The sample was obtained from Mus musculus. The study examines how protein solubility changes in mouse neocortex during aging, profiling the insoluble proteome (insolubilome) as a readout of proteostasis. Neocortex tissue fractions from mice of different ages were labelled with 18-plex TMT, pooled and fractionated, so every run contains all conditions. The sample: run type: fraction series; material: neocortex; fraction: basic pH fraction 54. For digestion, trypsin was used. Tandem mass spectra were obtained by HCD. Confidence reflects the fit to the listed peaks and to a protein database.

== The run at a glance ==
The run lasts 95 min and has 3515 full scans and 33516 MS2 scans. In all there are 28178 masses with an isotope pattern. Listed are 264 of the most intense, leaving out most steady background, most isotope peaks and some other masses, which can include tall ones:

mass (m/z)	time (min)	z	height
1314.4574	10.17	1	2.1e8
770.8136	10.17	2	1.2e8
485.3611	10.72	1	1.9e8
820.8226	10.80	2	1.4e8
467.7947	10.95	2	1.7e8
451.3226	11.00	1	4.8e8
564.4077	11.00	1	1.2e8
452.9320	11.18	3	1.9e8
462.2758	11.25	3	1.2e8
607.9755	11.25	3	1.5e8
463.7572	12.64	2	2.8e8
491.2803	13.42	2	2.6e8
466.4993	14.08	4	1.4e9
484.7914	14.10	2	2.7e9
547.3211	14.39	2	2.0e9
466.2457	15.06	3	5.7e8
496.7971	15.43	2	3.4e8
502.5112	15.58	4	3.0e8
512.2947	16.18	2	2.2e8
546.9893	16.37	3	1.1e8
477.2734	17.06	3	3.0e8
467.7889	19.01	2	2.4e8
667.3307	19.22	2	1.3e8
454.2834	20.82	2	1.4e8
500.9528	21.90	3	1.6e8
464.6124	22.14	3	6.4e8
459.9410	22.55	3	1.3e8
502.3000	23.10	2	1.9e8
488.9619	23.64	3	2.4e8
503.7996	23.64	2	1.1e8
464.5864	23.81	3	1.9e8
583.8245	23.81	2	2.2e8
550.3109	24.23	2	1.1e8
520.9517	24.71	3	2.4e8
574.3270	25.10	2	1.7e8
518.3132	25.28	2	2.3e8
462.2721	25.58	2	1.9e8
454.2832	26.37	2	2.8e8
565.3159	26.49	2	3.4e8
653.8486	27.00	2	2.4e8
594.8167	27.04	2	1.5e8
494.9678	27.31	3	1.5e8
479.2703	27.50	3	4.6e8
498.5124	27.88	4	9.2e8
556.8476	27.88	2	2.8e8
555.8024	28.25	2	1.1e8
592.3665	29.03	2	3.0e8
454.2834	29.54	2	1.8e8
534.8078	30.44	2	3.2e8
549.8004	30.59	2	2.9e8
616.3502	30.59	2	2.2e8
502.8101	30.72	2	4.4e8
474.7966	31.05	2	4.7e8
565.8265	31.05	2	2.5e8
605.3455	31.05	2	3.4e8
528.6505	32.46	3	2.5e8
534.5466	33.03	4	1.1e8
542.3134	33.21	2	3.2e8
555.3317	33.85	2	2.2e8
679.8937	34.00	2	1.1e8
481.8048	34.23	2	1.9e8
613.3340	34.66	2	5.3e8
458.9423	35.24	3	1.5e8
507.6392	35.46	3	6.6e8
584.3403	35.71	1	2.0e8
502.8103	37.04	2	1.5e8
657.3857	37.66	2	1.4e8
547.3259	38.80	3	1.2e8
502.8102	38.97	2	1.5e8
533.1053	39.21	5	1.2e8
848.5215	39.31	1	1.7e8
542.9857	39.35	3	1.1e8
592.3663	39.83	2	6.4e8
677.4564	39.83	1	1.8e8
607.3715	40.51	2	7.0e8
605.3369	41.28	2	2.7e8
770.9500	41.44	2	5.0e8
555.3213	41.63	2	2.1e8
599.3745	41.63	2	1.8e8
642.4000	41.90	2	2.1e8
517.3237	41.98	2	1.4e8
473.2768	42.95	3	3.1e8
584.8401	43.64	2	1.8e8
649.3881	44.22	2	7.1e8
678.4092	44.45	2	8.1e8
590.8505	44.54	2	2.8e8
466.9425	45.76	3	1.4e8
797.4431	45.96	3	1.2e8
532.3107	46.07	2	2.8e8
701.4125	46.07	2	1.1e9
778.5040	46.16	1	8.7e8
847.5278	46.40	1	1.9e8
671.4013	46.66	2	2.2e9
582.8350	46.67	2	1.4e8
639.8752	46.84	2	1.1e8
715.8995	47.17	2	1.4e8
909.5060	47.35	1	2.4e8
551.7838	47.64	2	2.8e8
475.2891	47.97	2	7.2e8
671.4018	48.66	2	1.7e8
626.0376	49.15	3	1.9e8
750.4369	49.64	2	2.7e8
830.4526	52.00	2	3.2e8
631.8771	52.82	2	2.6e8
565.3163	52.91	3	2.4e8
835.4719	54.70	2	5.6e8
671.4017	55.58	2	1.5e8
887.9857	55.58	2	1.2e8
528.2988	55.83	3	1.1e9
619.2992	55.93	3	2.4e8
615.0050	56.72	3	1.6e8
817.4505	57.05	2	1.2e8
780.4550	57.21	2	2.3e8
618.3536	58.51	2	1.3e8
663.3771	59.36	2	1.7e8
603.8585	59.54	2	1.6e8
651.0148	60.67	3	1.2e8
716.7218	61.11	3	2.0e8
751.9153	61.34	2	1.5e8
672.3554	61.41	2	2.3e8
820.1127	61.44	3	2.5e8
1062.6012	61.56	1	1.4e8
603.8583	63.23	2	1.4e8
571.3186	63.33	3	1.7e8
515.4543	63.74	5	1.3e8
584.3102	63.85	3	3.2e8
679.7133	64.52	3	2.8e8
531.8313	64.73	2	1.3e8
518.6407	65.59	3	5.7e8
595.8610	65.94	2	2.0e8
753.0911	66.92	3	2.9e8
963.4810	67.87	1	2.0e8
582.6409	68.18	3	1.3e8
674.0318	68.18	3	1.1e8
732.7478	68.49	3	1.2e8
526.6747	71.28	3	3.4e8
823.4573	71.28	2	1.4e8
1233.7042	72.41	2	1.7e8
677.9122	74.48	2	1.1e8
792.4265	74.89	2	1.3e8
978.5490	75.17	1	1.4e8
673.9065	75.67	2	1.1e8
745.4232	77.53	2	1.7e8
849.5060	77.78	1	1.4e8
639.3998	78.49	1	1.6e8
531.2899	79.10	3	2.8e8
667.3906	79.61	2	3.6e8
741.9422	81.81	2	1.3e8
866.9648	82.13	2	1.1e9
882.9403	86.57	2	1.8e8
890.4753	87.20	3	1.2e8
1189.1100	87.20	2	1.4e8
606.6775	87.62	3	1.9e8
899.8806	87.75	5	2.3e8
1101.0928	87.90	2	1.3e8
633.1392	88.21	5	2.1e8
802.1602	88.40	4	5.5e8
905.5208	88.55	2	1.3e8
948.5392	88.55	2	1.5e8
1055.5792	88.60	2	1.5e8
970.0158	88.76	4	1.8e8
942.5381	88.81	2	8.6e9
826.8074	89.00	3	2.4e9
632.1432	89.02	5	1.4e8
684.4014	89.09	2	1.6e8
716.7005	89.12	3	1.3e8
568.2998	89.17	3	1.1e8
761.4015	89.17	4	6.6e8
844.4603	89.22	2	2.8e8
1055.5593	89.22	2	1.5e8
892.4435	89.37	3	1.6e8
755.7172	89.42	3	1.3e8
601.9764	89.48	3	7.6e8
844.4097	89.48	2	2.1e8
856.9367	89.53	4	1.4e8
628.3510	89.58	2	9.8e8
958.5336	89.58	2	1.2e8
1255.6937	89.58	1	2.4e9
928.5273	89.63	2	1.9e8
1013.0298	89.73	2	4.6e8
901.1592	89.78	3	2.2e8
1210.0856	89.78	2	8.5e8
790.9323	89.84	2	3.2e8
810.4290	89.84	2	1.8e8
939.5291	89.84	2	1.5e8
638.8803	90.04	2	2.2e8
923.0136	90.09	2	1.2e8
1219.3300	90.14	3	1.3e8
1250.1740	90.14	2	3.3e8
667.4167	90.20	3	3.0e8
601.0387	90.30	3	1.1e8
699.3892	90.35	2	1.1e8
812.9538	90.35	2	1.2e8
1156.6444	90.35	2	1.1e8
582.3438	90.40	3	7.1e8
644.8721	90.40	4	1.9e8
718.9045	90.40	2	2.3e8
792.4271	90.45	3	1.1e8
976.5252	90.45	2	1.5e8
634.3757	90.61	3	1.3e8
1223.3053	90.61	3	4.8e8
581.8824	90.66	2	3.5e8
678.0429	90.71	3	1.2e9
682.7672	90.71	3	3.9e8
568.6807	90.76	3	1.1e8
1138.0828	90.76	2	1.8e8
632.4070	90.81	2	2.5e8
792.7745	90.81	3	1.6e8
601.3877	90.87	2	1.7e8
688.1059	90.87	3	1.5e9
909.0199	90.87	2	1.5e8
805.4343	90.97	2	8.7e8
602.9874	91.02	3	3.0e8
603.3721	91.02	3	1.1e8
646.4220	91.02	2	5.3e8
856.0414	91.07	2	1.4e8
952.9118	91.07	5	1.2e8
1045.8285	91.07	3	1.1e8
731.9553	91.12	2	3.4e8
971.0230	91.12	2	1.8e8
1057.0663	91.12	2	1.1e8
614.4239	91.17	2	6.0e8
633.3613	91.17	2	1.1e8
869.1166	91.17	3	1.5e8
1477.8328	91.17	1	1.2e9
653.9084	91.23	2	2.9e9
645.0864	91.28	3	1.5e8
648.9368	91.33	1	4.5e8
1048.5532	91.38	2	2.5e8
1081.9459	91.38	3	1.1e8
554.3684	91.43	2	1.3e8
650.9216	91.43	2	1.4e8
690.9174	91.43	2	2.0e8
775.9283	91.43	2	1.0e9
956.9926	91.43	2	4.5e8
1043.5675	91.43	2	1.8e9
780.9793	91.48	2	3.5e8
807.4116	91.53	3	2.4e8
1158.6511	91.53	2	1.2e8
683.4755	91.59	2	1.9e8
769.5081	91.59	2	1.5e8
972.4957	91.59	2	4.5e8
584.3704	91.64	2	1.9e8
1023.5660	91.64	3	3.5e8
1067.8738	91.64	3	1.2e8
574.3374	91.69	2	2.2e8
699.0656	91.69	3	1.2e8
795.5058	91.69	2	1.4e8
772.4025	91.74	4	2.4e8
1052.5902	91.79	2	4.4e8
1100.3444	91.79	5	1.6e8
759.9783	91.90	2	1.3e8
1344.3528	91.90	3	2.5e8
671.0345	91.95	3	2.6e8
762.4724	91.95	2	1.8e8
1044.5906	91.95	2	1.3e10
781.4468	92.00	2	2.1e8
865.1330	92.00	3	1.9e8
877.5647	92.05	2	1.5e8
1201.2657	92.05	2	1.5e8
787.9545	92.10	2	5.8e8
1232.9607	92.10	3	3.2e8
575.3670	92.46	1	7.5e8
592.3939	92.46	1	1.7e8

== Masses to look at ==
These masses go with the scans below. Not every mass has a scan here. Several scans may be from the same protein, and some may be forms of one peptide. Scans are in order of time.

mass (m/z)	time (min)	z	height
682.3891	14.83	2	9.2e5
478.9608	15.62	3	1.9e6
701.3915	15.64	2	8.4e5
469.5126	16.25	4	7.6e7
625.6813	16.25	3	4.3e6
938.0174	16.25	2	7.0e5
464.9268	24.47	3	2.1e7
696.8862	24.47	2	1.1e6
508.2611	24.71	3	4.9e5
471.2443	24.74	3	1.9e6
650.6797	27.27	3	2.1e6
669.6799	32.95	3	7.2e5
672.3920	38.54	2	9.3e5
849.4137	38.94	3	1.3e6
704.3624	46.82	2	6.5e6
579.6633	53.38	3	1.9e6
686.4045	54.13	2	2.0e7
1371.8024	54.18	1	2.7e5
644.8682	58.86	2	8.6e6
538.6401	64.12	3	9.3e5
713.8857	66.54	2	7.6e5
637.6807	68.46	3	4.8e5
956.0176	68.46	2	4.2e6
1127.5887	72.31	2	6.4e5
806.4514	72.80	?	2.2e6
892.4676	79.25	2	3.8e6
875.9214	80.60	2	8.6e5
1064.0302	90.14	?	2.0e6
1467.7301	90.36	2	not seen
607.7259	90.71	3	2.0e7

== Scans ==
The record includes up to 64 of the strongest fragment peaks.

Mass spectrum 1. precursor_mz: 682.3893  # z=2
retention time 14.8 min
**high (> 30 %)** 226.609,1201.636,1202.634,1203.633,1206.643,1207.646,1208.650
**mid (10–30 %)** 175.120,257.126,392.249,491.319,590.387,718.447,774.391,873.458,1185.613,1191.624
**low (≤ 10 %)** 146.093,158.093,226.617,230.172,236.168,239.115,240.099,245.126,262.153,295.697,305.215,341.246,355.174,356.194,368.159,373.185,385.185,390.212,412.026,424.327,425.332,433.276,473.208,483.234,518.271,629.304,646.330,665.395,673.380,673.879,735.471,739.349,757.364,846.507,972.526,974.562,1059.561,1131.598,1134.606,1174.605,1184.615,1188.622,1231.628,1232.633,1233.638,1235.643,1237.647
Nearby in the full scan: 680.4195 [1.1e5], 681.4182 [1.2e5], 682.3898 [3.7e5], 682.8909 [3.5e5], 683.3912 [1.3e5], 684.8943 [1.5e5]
Best match: (tmtpro)-SVVQQQQSR, 0.99
Source protein: E3 ubiquitin-protein ligase NRDP1 (Rnf41, Q8BH75)
Fragment assignments: 158.093 [y1-NH3] | 175.120 [y1] | 245.126 [y2-NH3] | 262.153 [y2] | 305.215 [tag ion] | 356.194 [internal VQQ] | 373.185 [y3-NH3] | 385.185 [internal QQQ] | 390.212 [y3] | 392.249 [b1] | 491.319 [b2] | 518.271 [y4] | 590.387 [b3] | 629.304 [y5-NH3] | 646.330 [y5] | 673.380 [parent-H2O²⁺] | 673.879 [parent-NH3²⁺] | 718.447 [b4] | 757.364 [y6-NH3] | 774.391 [y6] | 846.507 [b5] | 873.458 [y7] | 972.526 [y8] | 974.562 [b6]

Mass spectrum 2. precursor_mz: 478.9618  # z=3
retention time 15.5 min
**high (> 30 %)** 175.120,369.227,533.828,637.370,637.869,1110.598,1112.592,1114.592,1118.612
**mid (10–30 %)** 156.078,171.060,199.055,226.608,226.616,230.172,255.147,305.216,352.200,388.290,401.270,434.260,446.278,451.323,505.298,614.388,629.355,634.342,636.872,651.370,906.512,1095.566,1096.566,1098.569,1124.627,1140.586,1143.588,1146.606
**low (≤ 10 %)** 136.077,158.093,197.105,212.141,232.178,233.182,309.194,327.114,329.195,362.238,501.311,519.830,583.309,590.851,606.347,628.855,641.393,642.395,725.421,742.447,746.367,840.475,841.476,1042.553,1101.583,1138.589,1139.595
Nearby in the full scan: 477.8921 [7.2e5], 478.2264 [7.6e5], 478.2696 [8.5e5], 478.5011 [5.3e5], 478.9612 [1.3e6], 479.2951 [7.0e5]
Best match: (tmtpro)-EAEK(tmtpro)PPR, 0.99
Source protein: SH3 and multiple ankyrin repeat domains protein 3 (Shank3, Q4ACU6)
Fragment assignments: 158.093 [y1-NH3] | 175.120 [y1] | 255.147 [y2-NH3] | 305.216 [tag ion] | 352.200 [y3-NH3] | 369.227 [y3] | 401.270 [y4²⁺] | 434.260 [b1] | 501.311 [y6²⁺] | 505.298 [b2] | 533.828 [b4²⁺] | 606.347 [a3] | 634.342 [b3]

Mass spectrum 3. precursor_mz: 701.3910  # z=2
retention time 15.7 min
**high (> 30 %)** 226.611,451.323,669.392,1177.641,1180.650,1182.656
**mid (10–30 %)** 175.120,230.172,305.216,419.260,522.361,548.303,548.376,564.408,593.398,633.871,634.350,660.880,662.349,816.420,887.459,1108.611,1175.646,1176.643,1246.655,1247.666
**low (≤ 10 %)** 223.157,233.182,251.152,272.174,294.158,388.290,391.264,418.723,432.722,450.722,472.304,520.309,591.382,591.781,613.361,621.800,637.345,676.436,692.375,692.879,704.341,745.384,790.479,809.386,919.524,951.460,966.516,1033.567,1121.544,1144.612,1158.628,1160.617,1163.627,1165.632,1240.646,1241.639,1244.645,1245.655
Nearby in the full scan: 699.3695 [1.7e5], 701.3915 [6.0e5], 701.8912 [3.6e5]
Best match: (tmtpro)-NENM(ox)AAK(tmtpro), 0.99
Source protein: Guanine nucleotide-binding protein subunit beta-5 (Gnb5, P62881)
Fragment assignments: 305.216 [tag ion] | 391.264 [a1] | 419.260 [b1] | 451.323 [y1] | 520.309 [a2] | 522.361 [y2] | 548.303 [b2] | 593.398 [y3] | 634.350 [a3] | 662.349 [b3] | 669.392 [parent-CH4SO²⁺] | 676.436 [y4-CH4SO] | 692.879 [parent-NH3²⁺] | 745.384 [b4-CH4SO] | 790.479 [y5-CH4SO] | 809.386 [b4] | 816.420 [b5-CH4SO] | 887.459 [b6-CH4SO] | 919.524 [y6-CH4SO] | 951.460 [b6]

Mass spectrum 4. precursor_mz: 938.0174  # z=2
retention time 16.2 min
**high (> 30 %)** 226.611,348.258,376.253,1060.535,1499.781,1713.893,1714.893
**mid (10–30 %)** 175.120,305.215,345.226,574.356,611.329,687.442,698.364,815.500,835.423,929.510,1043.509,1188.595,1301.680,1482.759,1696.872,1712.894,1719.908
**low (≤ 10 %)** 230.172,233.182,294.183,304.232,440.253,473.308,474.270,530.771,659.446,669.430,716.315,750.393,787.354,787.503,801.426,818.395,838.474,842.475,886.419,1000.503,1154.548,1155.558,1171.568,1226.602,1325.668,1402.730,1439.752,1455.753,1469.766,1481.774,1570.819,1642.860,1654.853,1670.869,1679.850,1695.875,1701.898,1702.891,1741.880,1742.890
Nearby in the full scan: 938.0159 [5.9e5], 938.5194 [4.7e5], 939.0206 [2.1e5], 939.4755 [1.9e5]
Best match: (tmtpro)-APTIQPQHSHEAVR, 0.99
Source protein: Protein FAM131B (Fam131b, Q3TY60)
Fragment assignments: 175.120 [y1] | 305.215 [tag ion] | 345.226 [y3] | 348.258 [a1] | 376.253 [b1] | 440.253 [internal PTIQ] | 473.308 [b2] | 474.270 [y4] | 530.771 [y9²⁺] | 574.356 [b3] | 611.329 [y5] | 659.446 [a4] | 669.430 [b4-H2O] | 687.442 [b4] | 698.364 [y6] | 716.315 [internal PQHSHE] | 750.393 [y13²⁺] | 787.503 [a5] | 801.426 [b12²⁺] | 815.500 [b5] | 818.395 [y7-NH3] | 835.423 [y7] | 929.510 [parent-NH3²⁺] | 1043.509 [y9-NH3] | 1060.535 [y9] | 1171.568 [y10-NH3] | 1188.595 [y10] | 1301.680 [y11] | 1402.730 [y12] | 1481.774 [y13-H2O] | 1482.759 [y13-NH3] | 1499.781 [y13]

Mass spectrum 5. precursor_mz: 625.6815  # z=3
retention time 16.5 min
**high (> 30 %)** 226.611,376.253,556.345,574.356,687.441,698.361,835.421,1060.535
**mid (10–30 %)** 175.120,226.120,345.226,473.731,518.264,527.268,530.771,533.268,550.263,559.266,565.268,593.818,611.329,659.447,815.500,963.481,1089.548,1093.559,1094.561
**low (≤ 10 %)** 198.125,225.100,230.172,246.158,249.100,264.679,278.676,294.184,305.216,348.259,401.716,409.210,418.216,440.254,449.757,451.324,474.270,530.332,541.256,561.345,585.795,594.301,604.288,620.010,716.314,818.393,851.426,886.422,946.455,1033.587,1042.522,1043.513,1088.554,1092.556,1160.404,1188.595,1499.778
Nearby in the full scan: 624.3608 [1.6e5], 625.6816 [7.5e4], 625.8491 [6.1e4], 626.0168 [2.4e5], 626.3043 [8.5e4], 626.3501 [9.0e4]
The same neutral mass as scan 4, at another charge and at about the same time. The peaks in common include scan 4's y4, y5, y6, y7, y9, y9²⁺, y10 and y13.
Best match: (tmtpro)-APTIQPQHSHEAVR, 0.99
Source protein: Protein FAM131B (Fam131b, Q3TY60)
Fragment assignments: 175.120 [y1] | 198.125 [internal QP-CO] | 225.100 [internal HS] | 226.120 [internal QP] | 305.216 [tag ion] | 345.226 [y3] | 348.259 [a1] | 376.253 [b1] | 409.210 [y7-H2O²⁺] | 418.216 [y7²⁺] | 440.254 [internal PTIQ] | 473.731 [y8-NH3²⁺] | 474.270 [y4] | 530.771 [y9²⁺] | 556.345 [b3-H2O] | 574.356 [b3] | 585.795 [y10-H2O²⁺] | 594.301 [y5-NH3] | 611.329 [y5] | 620.010 [parent-NH3³⁺] | 659.447 [a4] | 687.441 [b4] | 698.361 [y6] | 716.314 [internal PQHSHE] | 815.500 [b5] | 818.393 [y7-NH3] | 835.421 [y7] | 946.455 [y8-NH3] | 963.481 [y8] | 1042.522 [y9-H2O] | 1043.513 [y9-NH3] | 1060.535 [y9] | 1188.595 [y10] | 1499.778 [y13]

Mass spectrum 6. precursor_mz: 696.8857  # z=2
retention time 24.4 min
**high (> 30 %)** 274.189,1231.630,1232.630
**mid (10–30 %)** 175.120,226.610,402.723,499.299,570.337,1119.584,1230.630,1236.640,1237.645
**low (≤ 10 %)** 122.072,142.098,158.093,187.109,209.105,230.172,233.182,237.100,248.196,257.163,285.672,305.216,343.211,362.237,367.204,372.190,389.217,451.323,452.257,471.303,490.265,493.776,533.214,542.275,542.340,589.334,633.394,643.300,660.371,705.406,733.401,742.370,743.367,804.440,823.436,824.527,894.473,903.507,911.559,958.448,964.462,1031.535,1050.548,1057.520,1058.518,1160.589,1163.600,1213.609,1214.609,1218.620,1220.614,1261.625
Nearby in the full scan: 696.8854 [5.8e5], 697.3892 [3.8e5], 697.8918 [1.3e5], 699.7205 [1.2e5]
Best match: (tmtpro)-GHAYAVTDVR, 0.99
Source protein: Calpain-5 (Capn5, O08688)
Fragment assignments: 158.093 [y1-NH3] | 175.120 [y1] | 209.105 [internal HA] | 257.163 [y2-NH3] | 274.189 [y2] | 305.216 [tag ion] | 362.237 [b1] | 372.190 [y3-NH3] | 389.217 [y3] | 402.723 [b5²⁺] | 452.257 [b6²⁺] | 471.303 [a2] | 490.265 [y4] | 493.776 [b7-H2O²⁺] | 499.299 [b2] | 542.340 [a3] | 570.337 [b3] | 589.334 [y5] | 660.371 [y6] | 705.406 [a4] | 733.401 [b4] | 804.440 [b5] | 823.436 [y7] | 894.473 [y8] | 903.507 [b6] | 1031.535 [y9] | 1119.584 [b8]

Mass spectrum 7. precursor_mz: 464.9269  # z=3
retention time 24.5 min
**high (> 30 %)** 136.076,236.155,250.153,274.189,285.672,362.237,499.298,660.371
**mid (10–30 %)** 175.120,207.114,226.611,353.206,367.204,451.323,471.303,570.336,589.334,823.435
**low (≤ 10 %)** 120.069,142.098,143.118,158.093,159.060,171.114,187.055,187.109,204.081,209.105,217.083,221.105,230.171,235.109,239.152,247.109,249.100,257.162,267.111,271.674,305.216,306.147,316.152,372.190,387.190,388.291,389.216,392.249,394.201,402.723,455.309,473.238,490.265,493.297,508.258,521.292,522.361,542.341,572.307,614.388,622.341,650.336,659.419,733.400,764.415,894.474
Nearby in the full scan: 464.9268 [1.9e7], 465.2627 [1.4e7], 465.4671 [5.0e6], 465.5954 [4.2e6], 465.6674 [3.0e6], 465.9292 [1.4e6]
The same neutral mass as scan 6, at another charge and at about the same time. Recurring here: that scan's y1, y2, y3, y4, y5, y6, y7 and y8.
Best match: (tmtpro)-GHAYAVTDVR, 0.99
Source protein: Calpain-5 (Capn5, O08688)
Fragment assignments: 136.076 [Y immonium] | 143.118 [internal AV-CO] | 158.093 [y1-NH3] | 171.114 [internal AV] | 175.120 [y1] | 207.114 [internal AY-CO] | 209.105 [internal HA] | 217.083 [internal TD] | 235.109 [internal AY] | 250.153 [b2²⁺] | 257.162 [y2-NH3] | 274.189 [y2] | 285.672 [b3²⁺] | 305.216 [tag ion] | 306.147 [internal AYA] | 316.152 [internal VTD] | 362.237 [b1] | 367.204 [b4²⁺] | 372.190 [y3-NH3] | 387.190 [internal AVTD] | 389.216 [y3] | 402.723 [b5²⁺] | 471.303 [a2] | 473.238 [y4-NH3] | 490.265 [y4] | 499.298 [b2] | 542.341 [a3] | 570.336 [b3] | 572.307 [y5-NH3] | 589.334 [y5] | 660.371 [y6] | 733.400 [b4] | 823.435 [y7] | 894.474 [y8]

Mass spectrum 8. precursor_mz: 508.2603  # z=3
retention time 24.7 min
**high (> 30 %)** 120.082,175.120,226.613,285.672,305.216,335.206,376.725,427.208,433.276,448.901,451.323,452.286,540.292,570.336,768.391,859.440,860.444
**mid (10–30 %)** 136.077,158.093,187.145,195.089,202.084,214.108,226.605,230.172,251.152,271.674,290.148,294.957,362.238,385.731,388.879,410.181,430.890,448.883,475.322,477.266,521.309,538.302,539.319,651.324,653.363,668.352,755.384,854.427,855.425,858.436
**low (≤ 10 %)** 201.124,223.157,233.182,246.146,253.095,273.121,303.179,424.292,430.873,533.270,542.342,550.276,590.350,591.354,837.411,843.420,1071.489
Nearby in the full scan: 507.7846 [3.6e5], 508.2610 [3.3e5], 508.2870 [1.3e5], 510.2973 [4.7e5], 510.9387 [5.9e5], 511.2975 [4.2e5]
Best match: (tmtpro)-FSNDSQLHDR, 0.99
Source protein: E3 ubiquitin-protein ligase RNF115 (Rnf115, Q9D0C1)
Fragment assignments: 120.082 [F immonium] | 158.093 [y1-NH3] | 175.120 [y1] | 214.108 [y3²⁺] | 273.121 [y2-NH3] | 290.148 [y2] | 305.216 [tag ion] | 410.181 [y3-NH3] | 424.292 [a1] | 427.208 [y3] | 452.286 [b1] | 521.309 [b2-H2O] | 539.319 [b2] | 540.292 [y4] | 651.324 [y5-NH3] | 653.363 [b3] | 668.352 [y5] | 755.384 [y6] | 768.391 [b4] | 837.411 [b5-H2O] | 855.425 [b5] | 1071.489 [y9]

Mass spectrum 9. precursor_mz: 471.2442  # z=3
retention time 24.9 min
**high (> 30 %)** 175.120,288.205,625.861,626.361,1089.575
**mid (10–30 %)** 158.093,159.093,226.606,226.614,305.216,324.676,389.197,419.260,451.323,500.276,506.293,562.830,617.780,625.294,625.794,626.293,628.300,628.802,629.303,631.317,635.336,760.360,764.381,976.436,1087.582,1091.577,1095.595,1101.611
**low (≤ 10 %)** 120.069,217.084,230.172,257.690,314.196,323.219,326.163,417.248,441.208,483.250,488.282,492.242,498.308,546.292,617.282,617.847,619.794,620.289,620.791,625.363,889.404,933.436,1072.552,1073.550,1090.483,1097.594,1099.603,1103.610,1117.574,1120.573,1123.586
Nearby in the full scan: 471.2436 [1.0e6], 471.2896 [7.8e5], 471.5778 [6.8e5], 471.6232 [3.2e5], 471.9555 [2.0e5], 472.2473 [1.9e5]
Best match: (tmtpro)-NSEEMWRR, 0.99
Source protein: Exocyst complex component 8 (Exoc8, Q6PGF7)
Fragment assignments: 158.093 [y1-NH3] | 159.093 [W immonium] | 175.120 [y1] | 305.216 [tag ion] | 314.196 [y2-NH3] | 324.676 [y4²⁺] | 389.197 [y5²⁺] | 419.260 [b1] | 488.282 [b2-H2O] | 500.276 [y3-NH3] | 506.293 [b2] | 631.317 [y4-NH3] | 635.336 [b3] | 760.360 [y5-NH3] | 764.381 [b4] | 889.404 [y6-NH3] | 976.436 [y7-NH3]

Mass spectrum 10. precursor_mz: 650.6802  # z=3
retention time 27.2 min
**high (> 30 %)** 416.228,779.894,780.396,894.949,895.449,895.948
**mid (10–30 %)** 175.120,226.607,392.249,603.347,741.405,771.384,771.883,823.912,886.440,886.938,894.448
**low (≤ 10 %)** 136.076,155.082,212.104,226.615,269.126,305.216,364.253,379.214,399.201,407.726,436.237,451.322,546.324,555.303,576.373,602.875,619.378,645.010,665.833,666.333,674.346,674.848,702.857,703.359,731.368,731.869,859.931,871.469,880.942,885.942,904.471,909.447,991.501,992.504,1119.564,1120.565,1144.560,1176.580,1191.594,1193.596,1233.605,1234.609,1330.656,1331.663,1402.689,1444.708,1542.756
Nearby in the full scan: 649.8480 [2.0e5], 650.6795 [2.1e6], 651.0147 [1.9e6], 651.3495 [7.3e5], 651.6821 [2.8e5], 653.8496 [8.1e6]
Best match: (tmtpro)-SPGGPGGGASYSVRPSGR, 0.99
Source protein: SH3 and multiple ankyrin repeat domains protein 3 (Shank3, Q4ACU6)
Fragment assignments: 136.076 [Y immonium] | 175.120 [y1] | 212.104 [internal PGG] | 269.126 [internal GGPG] | 305.216 [tag ion] | 364.253 [a1] | 392.249 [b1] | 399.201 [y4-NH3] | 416.228 [y4] | 546.324 [b3] | 555.303 [y5-NH3] | 603.347 [b4] | 645.010 [parent-NH3³⁺] | 665.833 [y14-NH3²⁺] | 666.333 [y14-NH3²⁺ isotope] | 674.346 [y14²⁺] | 702.857 [y15²⁺] | 703.359 [y15²⁺ isotope] | 731.368 [y16²⁺] | 731.869 [y16²⁺ isotope] | 741.405 [y7-NH3] | 771.384 [y17-NH3²⁺] | 771.883 [y17-NH3²⁺ isotope] | 779.894 [y17²⁺] | 871.469 [b8] | 904.471 [y8-NH3] | 991.501 [y9-NH3] | 992.504 [y9-NH3 isotope] | 1119.564 [y11-NH3] | 1120.565 [y11-NH3 isotope] | 1176.580 [y12-NH3] | 1233.605 [y13-NH3] | 1234.609 [y13-NH3 isotope] | 1330.656 [y14-NH3] | 1331.663 [y14-NH3 isotope] | 1444.708 [y16-NH3]

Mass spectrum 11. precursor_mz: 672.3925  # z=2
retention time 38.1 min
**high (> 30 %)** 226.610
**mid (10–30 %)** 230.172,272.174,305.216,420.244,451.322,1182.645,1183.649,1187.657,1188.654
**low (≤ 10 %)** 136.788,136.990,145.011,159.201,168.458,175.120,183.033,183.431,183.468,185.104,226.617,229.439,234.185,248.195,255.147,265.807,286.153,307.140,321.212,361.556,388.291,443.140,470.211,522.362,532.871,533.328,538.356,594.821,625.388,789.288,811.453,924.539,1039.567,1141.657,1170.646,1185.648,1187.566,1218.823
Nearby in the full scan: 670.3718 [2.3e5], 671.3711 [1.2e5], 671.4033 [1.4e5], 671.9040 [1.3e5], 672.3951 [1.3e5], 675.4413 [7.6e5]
Best match: (tmtpro)-DIGESSK(tmtpro), 0.75; or another sequence or form, 0.25
Source protein: ATP-dependent RNA helicase DDX4 (Ddx4, Q61496), if the peptide is right
Fragment assignments: 305.216 [tag ion] | 420.244 [b1] | 451.322 [y1] | 533.328 [b2] | 538.356 [y2] | 625.388 [y3] | 811.453 [y5] | 924.539 [y6]

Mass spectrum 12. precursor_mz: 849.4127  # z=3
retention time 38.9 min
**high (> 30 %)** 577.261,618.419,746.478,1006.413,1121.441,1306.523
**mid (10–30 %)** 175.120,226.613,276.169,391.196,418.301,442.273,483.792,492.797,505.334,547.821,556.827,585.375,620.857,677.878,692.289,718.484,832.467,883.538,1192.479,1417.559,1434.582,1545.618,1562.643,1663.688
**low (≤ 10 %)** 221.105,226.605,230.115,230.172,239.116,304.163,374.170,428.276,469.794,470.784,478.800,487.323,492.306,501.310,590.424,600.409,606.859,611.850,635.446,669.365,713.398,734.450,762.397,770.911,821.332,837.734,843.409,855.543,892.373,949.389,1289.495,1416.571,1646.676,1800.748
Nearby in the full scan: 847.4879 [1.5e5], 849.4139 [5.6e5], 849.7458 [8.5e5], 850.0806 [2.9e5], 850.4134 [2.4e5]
Best match: (tmtpro)-LSLQHTQQNADGQEDGESER, 0.99
Source protein: Carboxyl-terminal PDZ ligand of neuronal nitric oxide synthase protein (Nos1ap, Q9D3A8)
Fragment assignments: 175.120 [y1] | 221.105 [internal HT-H2O] | 230.115 [internal TQ] | 239.116 [internal HT] | 304.163 [y2] | 374.170 [y3-NH3] | 391.196 [y3] | 418.301 [b1] | 442.273 [b5²⁺] | 483.792 [b6-H2O²⁺] | 487.323 [b2-H2O] | 492.797 [b6²⁺] | 505.334 [b2] | 547.821 [b7-H2O²⁺] | 556.827 [b7²⁺] | 577.261 [y5] | 590.424 [a3] | 600.409 [b3-H2O] | 611.850 [b8-H2O²⁺] | 618.419 [b3] | 620.857 [b8²⁺] | 669.365 [b9-NH3²⁺] | 677.878 [b9²⁺] | 692.289 [y6] | 713.398 [b10²⁺] | 718.484 [a4] | 746.478 [b4] | 762.397 [b11-NH3²⁺] | 770.911 [b11²⁺] | 821.332 [y7] | 843.409 [parent-H2O³⁺] | 855.543 [a5] | 883.538 [b5] | 892.373 [y16-NH3²⁺] | 949.389 [y8] | 1006.413 [y9] | 1121.441 [y10] | 1192.479 [y11] | 1289.495 [y12-NH3] | 1306.523 [y12] | 1416.571 [y13-H2O] | 1417.559 [y13-NH3] | 1434.582 [y13] | 1545.618 [y14-NH3] | 1562.643 [y14] | 1646.676 [y15-NH3] | 1663.688 [y15] | 1800.748 [y16]

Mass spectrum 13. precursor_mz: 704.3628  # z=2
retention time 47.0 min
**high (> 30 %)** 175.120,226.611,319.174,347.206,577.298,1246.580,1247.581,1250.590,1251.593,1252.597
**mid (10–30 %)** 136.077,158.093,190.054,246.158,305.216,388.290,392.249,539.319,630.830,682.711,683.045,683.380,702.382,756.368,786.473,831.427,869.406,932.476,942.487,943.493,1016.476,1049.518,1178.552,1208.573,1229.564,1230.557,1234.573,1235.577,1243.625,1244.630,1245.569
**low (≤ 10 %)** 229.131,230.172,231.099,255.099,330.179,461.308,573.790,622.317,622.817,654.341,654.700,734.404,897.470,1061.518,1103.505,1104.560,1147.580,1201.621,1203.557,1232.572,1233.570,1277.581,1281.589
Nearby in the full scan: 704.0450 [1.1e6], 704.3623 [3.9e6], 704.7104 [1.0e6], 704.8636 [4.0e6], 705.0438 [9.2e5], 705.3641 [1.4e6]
Best match: (tmtpro)-SFYETETAR, 0.99
Source protein: Autophagy-related protein 2 homolog B (Atg2b, Q80XK6)
Fragment assignments: 136.077 [Y immonium] | 158.093 [y1-NH3] | 175.120 [y1] | 229.131 [y2-NH3] | 246.158 [y2] | 305.216 [tag ion] | 330.179 [y3-NH3] | 347.206 [y3] | 392.249 [b1] | 539.319 [b2] | 577.298 [y5] | 702.382 [b3] | 831.427 [b4] | 869.406 [y7] | 932.476 [b5] | 1016.476 [y8] | 1061.518 [b6]

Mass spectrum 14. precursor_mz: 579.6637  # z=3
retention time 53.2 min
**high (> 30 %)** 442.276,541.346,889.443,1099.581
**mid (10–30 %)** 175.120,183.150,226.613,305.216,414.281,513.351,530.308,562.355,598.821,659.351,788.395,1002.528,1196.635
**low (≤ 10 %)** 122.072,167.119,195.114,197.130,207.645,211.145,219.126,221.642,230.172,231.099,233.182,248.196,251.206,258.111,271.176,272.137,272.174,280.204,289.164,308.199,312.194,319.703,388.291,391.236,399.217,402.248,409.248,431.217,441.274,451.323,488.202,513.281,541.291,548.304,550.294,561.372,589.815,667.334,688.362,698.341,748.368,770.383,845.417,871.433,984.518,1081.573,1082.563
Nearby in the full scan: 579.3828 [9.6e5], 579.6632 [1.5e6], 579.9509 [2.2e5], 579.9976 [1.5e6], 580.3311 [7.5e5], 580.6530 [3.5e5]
Best match: (tmtpro)-HVPPLTEEQLNR, 0.99
Source protein: CTD small phosphatase-like protein 2 (Ctdspl2, Q8BG15)
Fragment assignments: 167.119 [internal PP-CO] | 175.120 [y1] | 183.150 [internal PL-CO] | 195.114 [internal PP] | 197.130 [internal VP] | 211.145 [internal PL] | 221.642 [b1²⁺] | 231.099 [internal TE] | 258.111 [internal EQ] | 271.176 [b2²⁺] | 272.137 [y2-NH3] | 289.164 [y2] | 305.216 [tag ion] | 308.199 [internal PPL] | 312.194 [internal PLT] | 319.703 [b3²⁺] | 402.248 [y3] | 409.248 [internal PPLT] | 414.281 [a1] | 442.276 [b1] | 488.202 [internal TEEQ] | 513.281 [y4-NH3] | 513.351 [a2] | 530.308 [y4] | 541.291 [y9-H2O²⁺] | 541.346 [b2] | 550.294 [y9²⁺] | 589.815 [y10-H2O²⁺] | 598.821 [y10²⁺] | 659.351 [y5] | 667.334 [internal PPLTEE] | 698.341 [internal PLTEEQ] | 770.383 [y6-H2O] | 788.395 [y6] | 871.433 [y7-H2O] | 889.443 [y7] | 984.518 [y8-H2O] | 1002.528 [y8] | 1081.573 [y9-H2O] | 1082.563 [y9-NH3] | 1099.581 [y9] | 1196.635 [y10]

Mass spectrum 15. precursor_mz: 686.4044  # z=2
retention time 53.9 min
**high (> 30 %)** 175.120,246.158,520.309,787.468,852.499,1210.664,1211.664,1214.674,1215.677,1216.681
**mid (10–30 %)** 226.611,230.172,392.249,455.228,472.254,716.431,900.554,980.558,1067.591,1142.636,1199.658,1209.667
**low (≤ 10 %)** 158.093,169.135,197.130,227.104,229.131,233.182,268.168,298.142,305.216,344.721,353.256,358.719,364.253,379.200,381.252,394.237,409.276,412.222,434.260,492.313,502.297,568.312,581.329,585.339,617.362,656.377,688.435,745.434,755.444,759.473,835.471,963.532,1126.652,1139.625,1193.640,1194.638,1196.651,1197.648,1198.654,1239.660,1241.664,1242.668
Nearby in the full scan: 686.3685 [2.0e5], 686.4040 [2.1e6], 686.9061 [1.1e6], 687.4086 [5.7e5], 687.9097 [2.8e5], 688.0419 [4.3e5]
Best match: (tmtpro)-SQPVALPEAR, 0.99
Source protein: [F-actin]-monooxygenase MICAL3 (Mical3, Q8CJ19)
Fragment assignments: 158.093 [y1-NH3] | 169.135 [internal PV-CO] | 175.120 [y1] | 197.130 [internal PV] | 227.104 [internal PE] | 229.131 [y2-NH3] | 246.158 [y2] | 268.168 [internal PVA] | 298.142 [internal PEA] | 305.216 [tag ion] | 364.253 [a1] | 381.252 [internal PVAL] | 392.249 [b1] | 455.228 [y4-NH3] | 472.254 [y4] | 492.313 [a2] | 502.297 [b2-H2O] | 520.309 [b2] | 568.312 [y5-NH3] | 585.339 [y5] | 617.362 [b3] | 656.377 [y6] | 688.435 [a4] | 716.431 [b4] | 755.444 [y7] | 759.473 [a5] | 787.468 [b5] | 835.471 [y8-NH3] | 852.499 [y8] | 900.554 [b6] | 963.532 [y9-NH3] | 980.558 [y9] | 1126.652 [b8]

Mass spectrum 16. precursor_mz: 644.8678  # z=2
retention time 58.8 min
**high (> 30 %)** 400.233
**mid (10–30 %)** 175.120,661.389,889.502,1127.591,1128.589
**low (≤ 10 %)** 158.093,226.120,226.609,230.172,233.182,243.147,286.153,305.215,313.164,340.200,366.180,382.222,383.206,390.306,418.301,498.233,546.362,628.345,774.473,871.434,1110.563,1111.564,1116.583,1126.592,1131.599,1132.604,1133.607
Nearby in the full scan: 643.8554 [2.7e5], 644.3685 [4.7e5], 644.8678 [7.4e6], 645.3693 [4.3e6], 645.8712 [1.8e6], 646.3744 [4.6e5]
Best match: (tmtpro)-LQDIDPQR, 0.99
Source protein: Leucine-rich repeat LGI family member 3 (Lgi3, Q8K406)
Fragment assignments: 158.093 [y1-NH3] | 175.120 [y1] | 226.120 [internal PQ] | 286.153 [y2-NH3] | 305.215 [tag ion] | 382.222 [y3-H2O] | 383.206 [y3-NH3] | 390.306 [a1] | 400.233 [y3] | 418.301 [b1] | 498.233 [y4-NH3] | 546.362 [b2] | 628.345 [y5] | 661.389 [b3] | 774.473 [b4] | 871.434 [y7] | 889.502 [b5]

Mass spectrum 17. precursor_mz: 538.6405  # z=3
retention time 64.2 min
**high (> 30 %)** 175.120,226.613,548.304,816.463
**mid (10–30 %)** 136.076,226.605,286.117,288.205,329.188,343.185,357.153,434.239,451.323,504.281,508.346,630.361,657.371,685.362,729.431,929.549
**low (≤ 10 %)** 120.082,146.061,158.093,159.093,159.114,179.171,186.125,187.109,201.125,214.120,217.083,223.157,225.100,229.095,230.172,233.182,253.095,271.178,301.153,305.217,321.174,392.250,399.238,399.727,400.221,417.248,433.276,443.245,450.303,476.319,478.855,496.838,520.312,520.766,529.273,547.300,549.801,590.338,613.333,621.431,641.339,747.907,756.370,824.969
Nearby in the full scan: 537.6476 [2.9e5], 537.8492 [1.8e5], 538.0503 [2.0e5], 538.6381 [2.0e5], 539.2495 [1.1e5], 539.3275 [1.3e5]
Best match: (tmtpro)-GADHISVNVELR, 0.99
Source protein: Plexin-B1 (Plxnb1, Q8CJH3)
Fragment assignments: 158.093 [y1-NH3] | 159.114 [internal SV-CO] | 175.120 [y1] | 186.125 [internal VN-CO] | 187.109 [internal SV] | 201.125 [internal IS] | 214.120 [internal VN] | 225.100 [internal DH-CO] | 253.095 [internal DH] | 271.178 [y2-NH3] | 288.205 [y2] | 301.153 [internal SVN] | 305.217 [tag ion] | 343.185 [b4²⁺] | 399.238 [y3-H2O] | 399.727 [b5²⁺] | 400.221 [y3-NH3] | 417.248 [y3] | 433.276 [b2] | 434.239 [b6-H2O²⁺] | 443.245 [b6²⁺] | 520.312 [a3] | 548.304 [b3] | 549.801 [b8²⁺] | 613.333 [y5-NH3] | 630.361 [y5] | 657.371 [a4] | 685.362 [b4] | 729.431 [y6] | 816.463 [y7] | 929.549 [y8]

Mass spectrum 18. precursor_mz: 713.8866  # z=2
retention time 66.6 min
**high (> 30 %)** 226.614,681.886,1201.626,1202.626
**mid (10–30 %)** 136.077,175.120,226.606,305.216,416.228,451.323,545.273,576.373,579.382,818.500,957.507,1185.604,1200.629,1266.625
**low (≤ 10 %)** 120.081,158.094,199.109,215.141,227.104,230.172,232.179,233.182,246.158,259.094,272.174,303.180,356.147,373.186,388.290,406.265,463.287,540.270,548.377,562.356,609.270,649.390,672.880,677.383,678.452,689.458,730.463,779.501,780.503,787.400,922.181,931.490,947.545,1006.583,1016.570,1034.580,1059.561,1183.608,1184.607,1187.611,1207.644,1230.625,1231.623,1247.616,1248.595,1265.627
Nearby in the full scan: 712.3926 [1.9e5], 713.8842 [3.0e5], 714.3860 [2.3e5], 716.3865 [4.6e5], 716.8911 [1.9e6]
Best match: (tmtpro)-TGILEESM(ox)AR, 0.99
Source protein: Synaptopodin (Synpo, Q8CC35)
Fragment assignments: 158.094 [y1-NH3] | 175.120 [y1] | 246.158 [y2] | 305.216 [tag ion] | 406.265 [b1] | 416.228 [y4-CH4SO] | 463.287 [b2] | 545.273 [y5-CH4SO] | 548.377 [a3] | 576.373 [b3] | 609.270 [y5] | 681.886 [parent-CH4SO²⁺] | 689.458 [b4] | 787.400 [y7-CH4SO] | 818.500 [b5] | 947.545 [b6] | 957.507 [y9-CH4SO] | 1006.583 [a7] | 1016.570 [b7-H2O] | 1034.580 [b7]

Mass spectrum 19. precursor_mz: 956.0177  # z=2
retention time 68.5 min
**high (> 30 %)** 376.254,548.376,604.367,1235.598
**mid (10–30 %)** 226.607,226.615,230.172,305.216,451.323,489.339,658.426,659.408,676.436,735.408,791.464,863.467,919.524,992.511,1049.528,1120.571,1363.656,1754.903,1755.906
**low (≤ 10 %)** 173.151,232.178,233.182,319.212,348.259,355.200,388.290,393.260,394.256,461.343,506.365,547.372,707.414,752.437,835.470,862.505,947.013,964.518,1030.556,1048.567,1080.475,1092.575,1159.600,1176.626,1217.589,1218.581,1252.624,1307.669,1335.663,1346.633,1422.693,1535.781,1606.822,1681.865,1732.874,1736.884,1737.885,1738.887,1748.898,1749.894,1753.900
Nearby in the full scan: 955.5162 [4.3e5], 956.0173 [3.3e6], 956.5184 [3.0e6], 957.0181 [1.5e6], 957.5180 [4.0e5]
Best match: (tmtpro)-ALDMQEGADQPK(tmtpro), 0.99
Source protein: 6-phosphofructo-2-kinase/fructose-2,6-bisphosphatase 2 (Pfkfb2, P70265)
Fragment assignments: 305.216 [tag ion] | 348.259 [a1] | 376.254 [b1] | 451.323 [y1] | 461.343 [a2] | 489.339 [b2] | 548.376 [y2] | 604.367 [b3] | 658.426 [y3-H2O] | 659.408 [y3-NH3] | 676.436 [y3] | 707.414 [a4] | 735.408 [b4] | 791.464 [y4] | 835.470 [a5] | 862.505 [y5] | 863.467 [b5] | 919.524 [y6] | 947.013 [parent-H2O²⁺] | 964.518 [a6] | 992.511 [b6] | 1030.556 [y7-H2O] | 1048.567 [y7] | 1049.528 [b7] | 1092.575 [a8] | 1120.571 [b8] | 1159.600 [y8-NH3] | 1176.626 [y8] | 1217.589 [b9-H2O] | 1218.581 [b9-NH3] | 1235.598 [b9] | 1307.669 [y9] | 1335.663 [a10] | 1346.633 [b10-NH3] | 1363.656 [b10] | 1422.693 [y10] | 1535.781 [y11]

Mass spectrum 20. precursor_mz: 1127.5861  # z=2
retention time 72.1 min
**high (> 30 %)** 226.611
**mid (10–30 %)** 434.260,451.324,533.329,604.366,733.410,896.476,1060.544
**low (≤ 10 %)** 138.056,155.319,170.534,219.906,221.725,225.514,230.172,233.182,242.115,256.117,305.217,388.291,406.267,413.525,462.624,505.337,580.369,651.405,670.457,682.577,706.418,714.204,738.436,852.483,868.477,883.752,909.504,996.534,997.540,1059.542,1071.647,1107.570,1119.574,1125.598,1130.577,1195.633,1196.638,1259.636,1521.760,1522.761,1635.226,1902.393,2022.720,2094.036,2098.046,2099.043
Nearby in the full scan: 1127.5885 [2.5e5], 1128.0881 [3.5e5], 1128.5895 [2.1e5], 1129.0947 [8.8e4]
Best match: (tmtpro)-EVAEYYAQSGNSAEK(tmtpro), 0.99
Source protein: Acyl-CoA dehydrogenase family member 11 (Acad11, Q80XL6)
Fragment assignments: 305.217 [tag ion] | 406.267 [a1] | 434.260 [b1] | 451.324 [y1] | 505.337 [a2] | 533.329 [b2] | 580.369 [y2] | 604.366 [b3] | 651.405 [y3] | 733.410 [b4] | 738.436 [y4] | 852.483 [y5] | 868.477 [a5] | 896.476 [b5] | 909.504 [y6] | 996.534 [y7] | 997.540 [y7 isotope] | 1059.542 [b6] | 1107.570 [y8-NH3] | 1130.577 [b7] | 1195.633 [y9] | 1196.638 [y9 isotope] | 1521.760 [y11] | 1522.761 [y11 isotope]

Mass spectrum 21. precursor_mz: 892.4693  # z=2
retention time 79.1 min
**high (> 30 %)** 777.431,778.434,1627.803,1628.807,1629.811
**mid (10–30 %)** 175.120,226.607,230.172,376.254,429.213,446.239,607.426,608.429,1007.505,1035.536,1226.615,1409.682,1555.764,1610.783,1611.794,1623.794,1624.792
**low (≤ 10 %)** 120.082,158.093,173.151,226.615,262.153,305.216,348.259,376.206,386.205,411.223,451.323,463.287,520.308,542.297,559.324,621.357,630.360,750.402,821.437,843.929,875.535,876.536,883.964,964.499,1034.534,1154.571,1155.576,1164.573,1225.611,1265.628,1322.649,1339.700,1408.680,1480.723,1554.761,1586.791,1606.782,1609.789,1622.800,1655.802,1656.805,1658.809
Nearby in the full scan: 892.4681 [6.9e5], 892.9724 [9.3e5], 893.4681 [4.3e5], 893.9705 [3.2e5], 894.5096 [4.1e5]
Best match: (tmtpro)-ASGTEAADFALPSSR, 0.99
Source protein: TP53-binding protein 1 (Tp53bp1, P70399)
Fragment assignments: 120.082 [F immonium] | 158.093 [y1-NH3] | 175.120 [y1] | 262.153 [y2] | 305.216 [tag ion] | 348.259 [a1] | 376.254 [b1] | 429.213 [y4-NH3] | 446.239 [y4] | 463.287 [b2] | 520.308 [b3] | 542.297 [y5-NH3] | 559.324 [y5] | 621.357 [b4] | 630.360 [y6] | 750.402 [b5] | 777.431 [y7] | 821.437 [b6] | 1007.505 [b8] | 1034.534 [y10] | 1154.571 [b9] | 1225.611 [b10] | 1408.680 [y14]

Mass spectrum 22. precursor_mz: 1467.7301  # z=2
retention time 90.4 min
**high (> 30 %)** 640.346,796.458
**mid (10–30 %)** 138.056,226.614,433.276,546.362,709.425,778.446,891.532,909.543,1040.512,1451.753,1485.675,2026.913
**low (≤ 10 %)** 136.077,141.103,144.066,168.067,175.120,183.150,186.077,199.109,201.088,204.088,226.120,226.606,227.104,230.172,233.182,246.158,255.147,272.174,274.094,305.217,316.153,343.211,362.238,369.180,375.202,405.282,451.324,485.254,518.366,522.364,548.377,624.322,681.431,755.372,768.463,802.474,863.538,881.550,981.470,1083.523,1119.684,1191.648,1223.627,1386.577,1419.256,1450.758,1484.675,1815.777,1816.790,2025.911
Best match: (tmtpro)-GAIYSIPISEDGGGGSSTPEDPAEAPR, 0.99
Source protein: Brevican core protein (Bcan, Q61361)
Fragment assignments: 136.077 [Y immonium] | 175.120 [y1] | 199.109 [internal TP] | 201.088 [internal AE] | 227.104 [internal PE] | 255.147 [y2-NH3] | 272.174 [y2] | 305.217 [tag ion] | 343.211 [y3] | 362.238 [b1] | 369.180 [internal PAEA] | 405.282 [a2] | 433.276 [b2] | 518.366 [a3] | 546.362 [b3] | 640.346 [y6] | 681.431 [a4] | 709.425 [b4] | 755.372 [y7] | 768.463 [a5] | 778.446 [b5-H2O] | 796.458 [b5] | 881.550 [a6] | 891.532 [b6-H2O] | 909.543 [b6] | 981.470 [y9] | 1119.684 [b8] | 1484.675 [y16] | 1485.675 [y16 isotope] | 1815.777 [y19] | 1816.790 [y19 isotope] | 2025.911 [y21] | 2026.913 [y21 isotope]

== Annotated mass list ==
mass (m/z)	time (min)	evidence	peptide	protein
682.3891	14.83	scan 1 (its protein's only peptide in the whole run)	(tmtpro)-SVVQQQQSR	Rnf41 (rests on one peptide)
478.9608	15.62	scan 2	(tmtpro)-EAEK(tmtpro)PPR	Shank3
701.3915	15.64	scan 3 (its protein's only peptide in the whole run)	(tmtpro)-NENM(ox)AAK(tmtpro)	Gnb5 (rests on one peptide)
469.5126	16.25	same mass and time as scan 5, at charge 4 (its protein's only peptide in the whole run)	(tmtpro)-APTIQPQHSHEAVR	Fam131b (rests on one peptide)
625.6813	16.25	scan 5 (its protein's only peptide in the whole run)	(tmtpro)-APTIQPQHSHEAVR	Fam131b (rests on one peptide)
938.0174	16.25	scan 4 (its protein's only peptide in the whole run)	(tmtpro)-APTIQPQHSHEAVR	Fam131b (rests on one peptide)
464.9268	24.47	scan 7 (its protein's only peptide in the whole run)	(tmtpro)-GHAYAVTDVR	Capn5 (rests on one peptide)
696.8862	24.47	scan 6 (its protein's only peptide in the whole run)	(tmtpro)-GHAYAVTDVR	Capn5 (rests on one peptide)
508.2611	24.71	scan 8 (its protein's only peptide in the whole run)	(tmtpro)-FSNDSQLHDR	Rnf115 (rests on one peptide)
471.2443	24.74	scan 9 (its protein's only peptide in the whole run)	(tmtpro)-NSEEMWRR	Exoc8 (rests on one peptide)
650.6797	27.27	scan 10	(tmtpro)-SPGGPGGGASYSVRPSGR	Shank3
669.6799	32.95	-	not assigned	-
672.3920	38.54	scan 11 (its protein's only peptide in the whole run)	(tmtpro)-DIGESSK(tmtpro) (uncertain)	Ddx4, if the peptide is right (rests on one peptide)
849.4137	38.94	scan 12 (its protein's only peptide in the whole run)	(tmtpro)-LSLQHTQQNADGQEDGESER	Nos1ap (rests on one peptide)
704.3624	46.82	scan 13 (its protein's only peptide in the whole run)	(tmtpro)-SFYETETAR	Atg2b (rests on one peptide)
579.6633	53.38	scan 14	(tmtpro)-HVPPLTEEQLNR	Ctdspl2
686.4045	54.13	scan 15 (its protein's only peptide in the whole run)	(tmtpro)-SQPVALPEAR	Mical3 (rests on one peptide)
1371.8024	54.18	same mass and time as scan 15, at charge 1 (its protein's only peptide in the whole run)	(tmtpro)-SQPVALPEAR	Mical3 (rests on one peptide)
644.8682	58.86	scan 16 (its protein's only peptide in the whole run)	(tmtpro)-LQDIDPQR	Lgi3 (rests on one peptide)
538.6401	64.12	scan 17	(tmtpro)-GADHISVNVELR	Plxnb1
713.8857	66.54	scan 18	(tmtpro)-TGILEESM(ox)AR	Synpo
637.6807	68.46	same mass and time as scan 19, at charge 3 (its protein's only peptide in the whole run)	(tmtpro)-ALDMQEGADQPK(tmtpro)	Pfkfb2 (rests on one peptide)
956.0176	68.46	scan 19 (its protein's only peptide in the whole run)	(tmtpro)-ALDMQEGADQPK(tmtpro)	Pfkfb2 (rests on one peptide)
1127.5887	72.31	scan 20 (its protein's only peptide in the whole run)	(tmtpro)-EVAEYYAQSGNSAEK(tmtpro)	Acad11 (rests on one peptide)
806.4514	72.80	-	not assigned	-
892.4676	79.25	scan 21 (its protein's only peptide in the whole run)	(tmtpro)-ASGTEAADFALPSSR	Tp53bp1 (rests on one peptide)
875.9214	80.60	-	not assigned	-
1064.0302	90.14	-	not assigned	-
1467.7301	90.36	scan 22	(tmtpro)-GAIYSIPISEDGGGGSSTPEDPAEAPR	Bcan
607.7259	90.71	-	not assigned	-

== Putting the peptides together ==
- Scans 2 and 10: 2 peptides of SH3 and multiple ankyrin repeat domains protein 3 (Shank3, Q4ACU6). These scans cover residues 1177-1183 and 1551-1568 of its 1730 residues.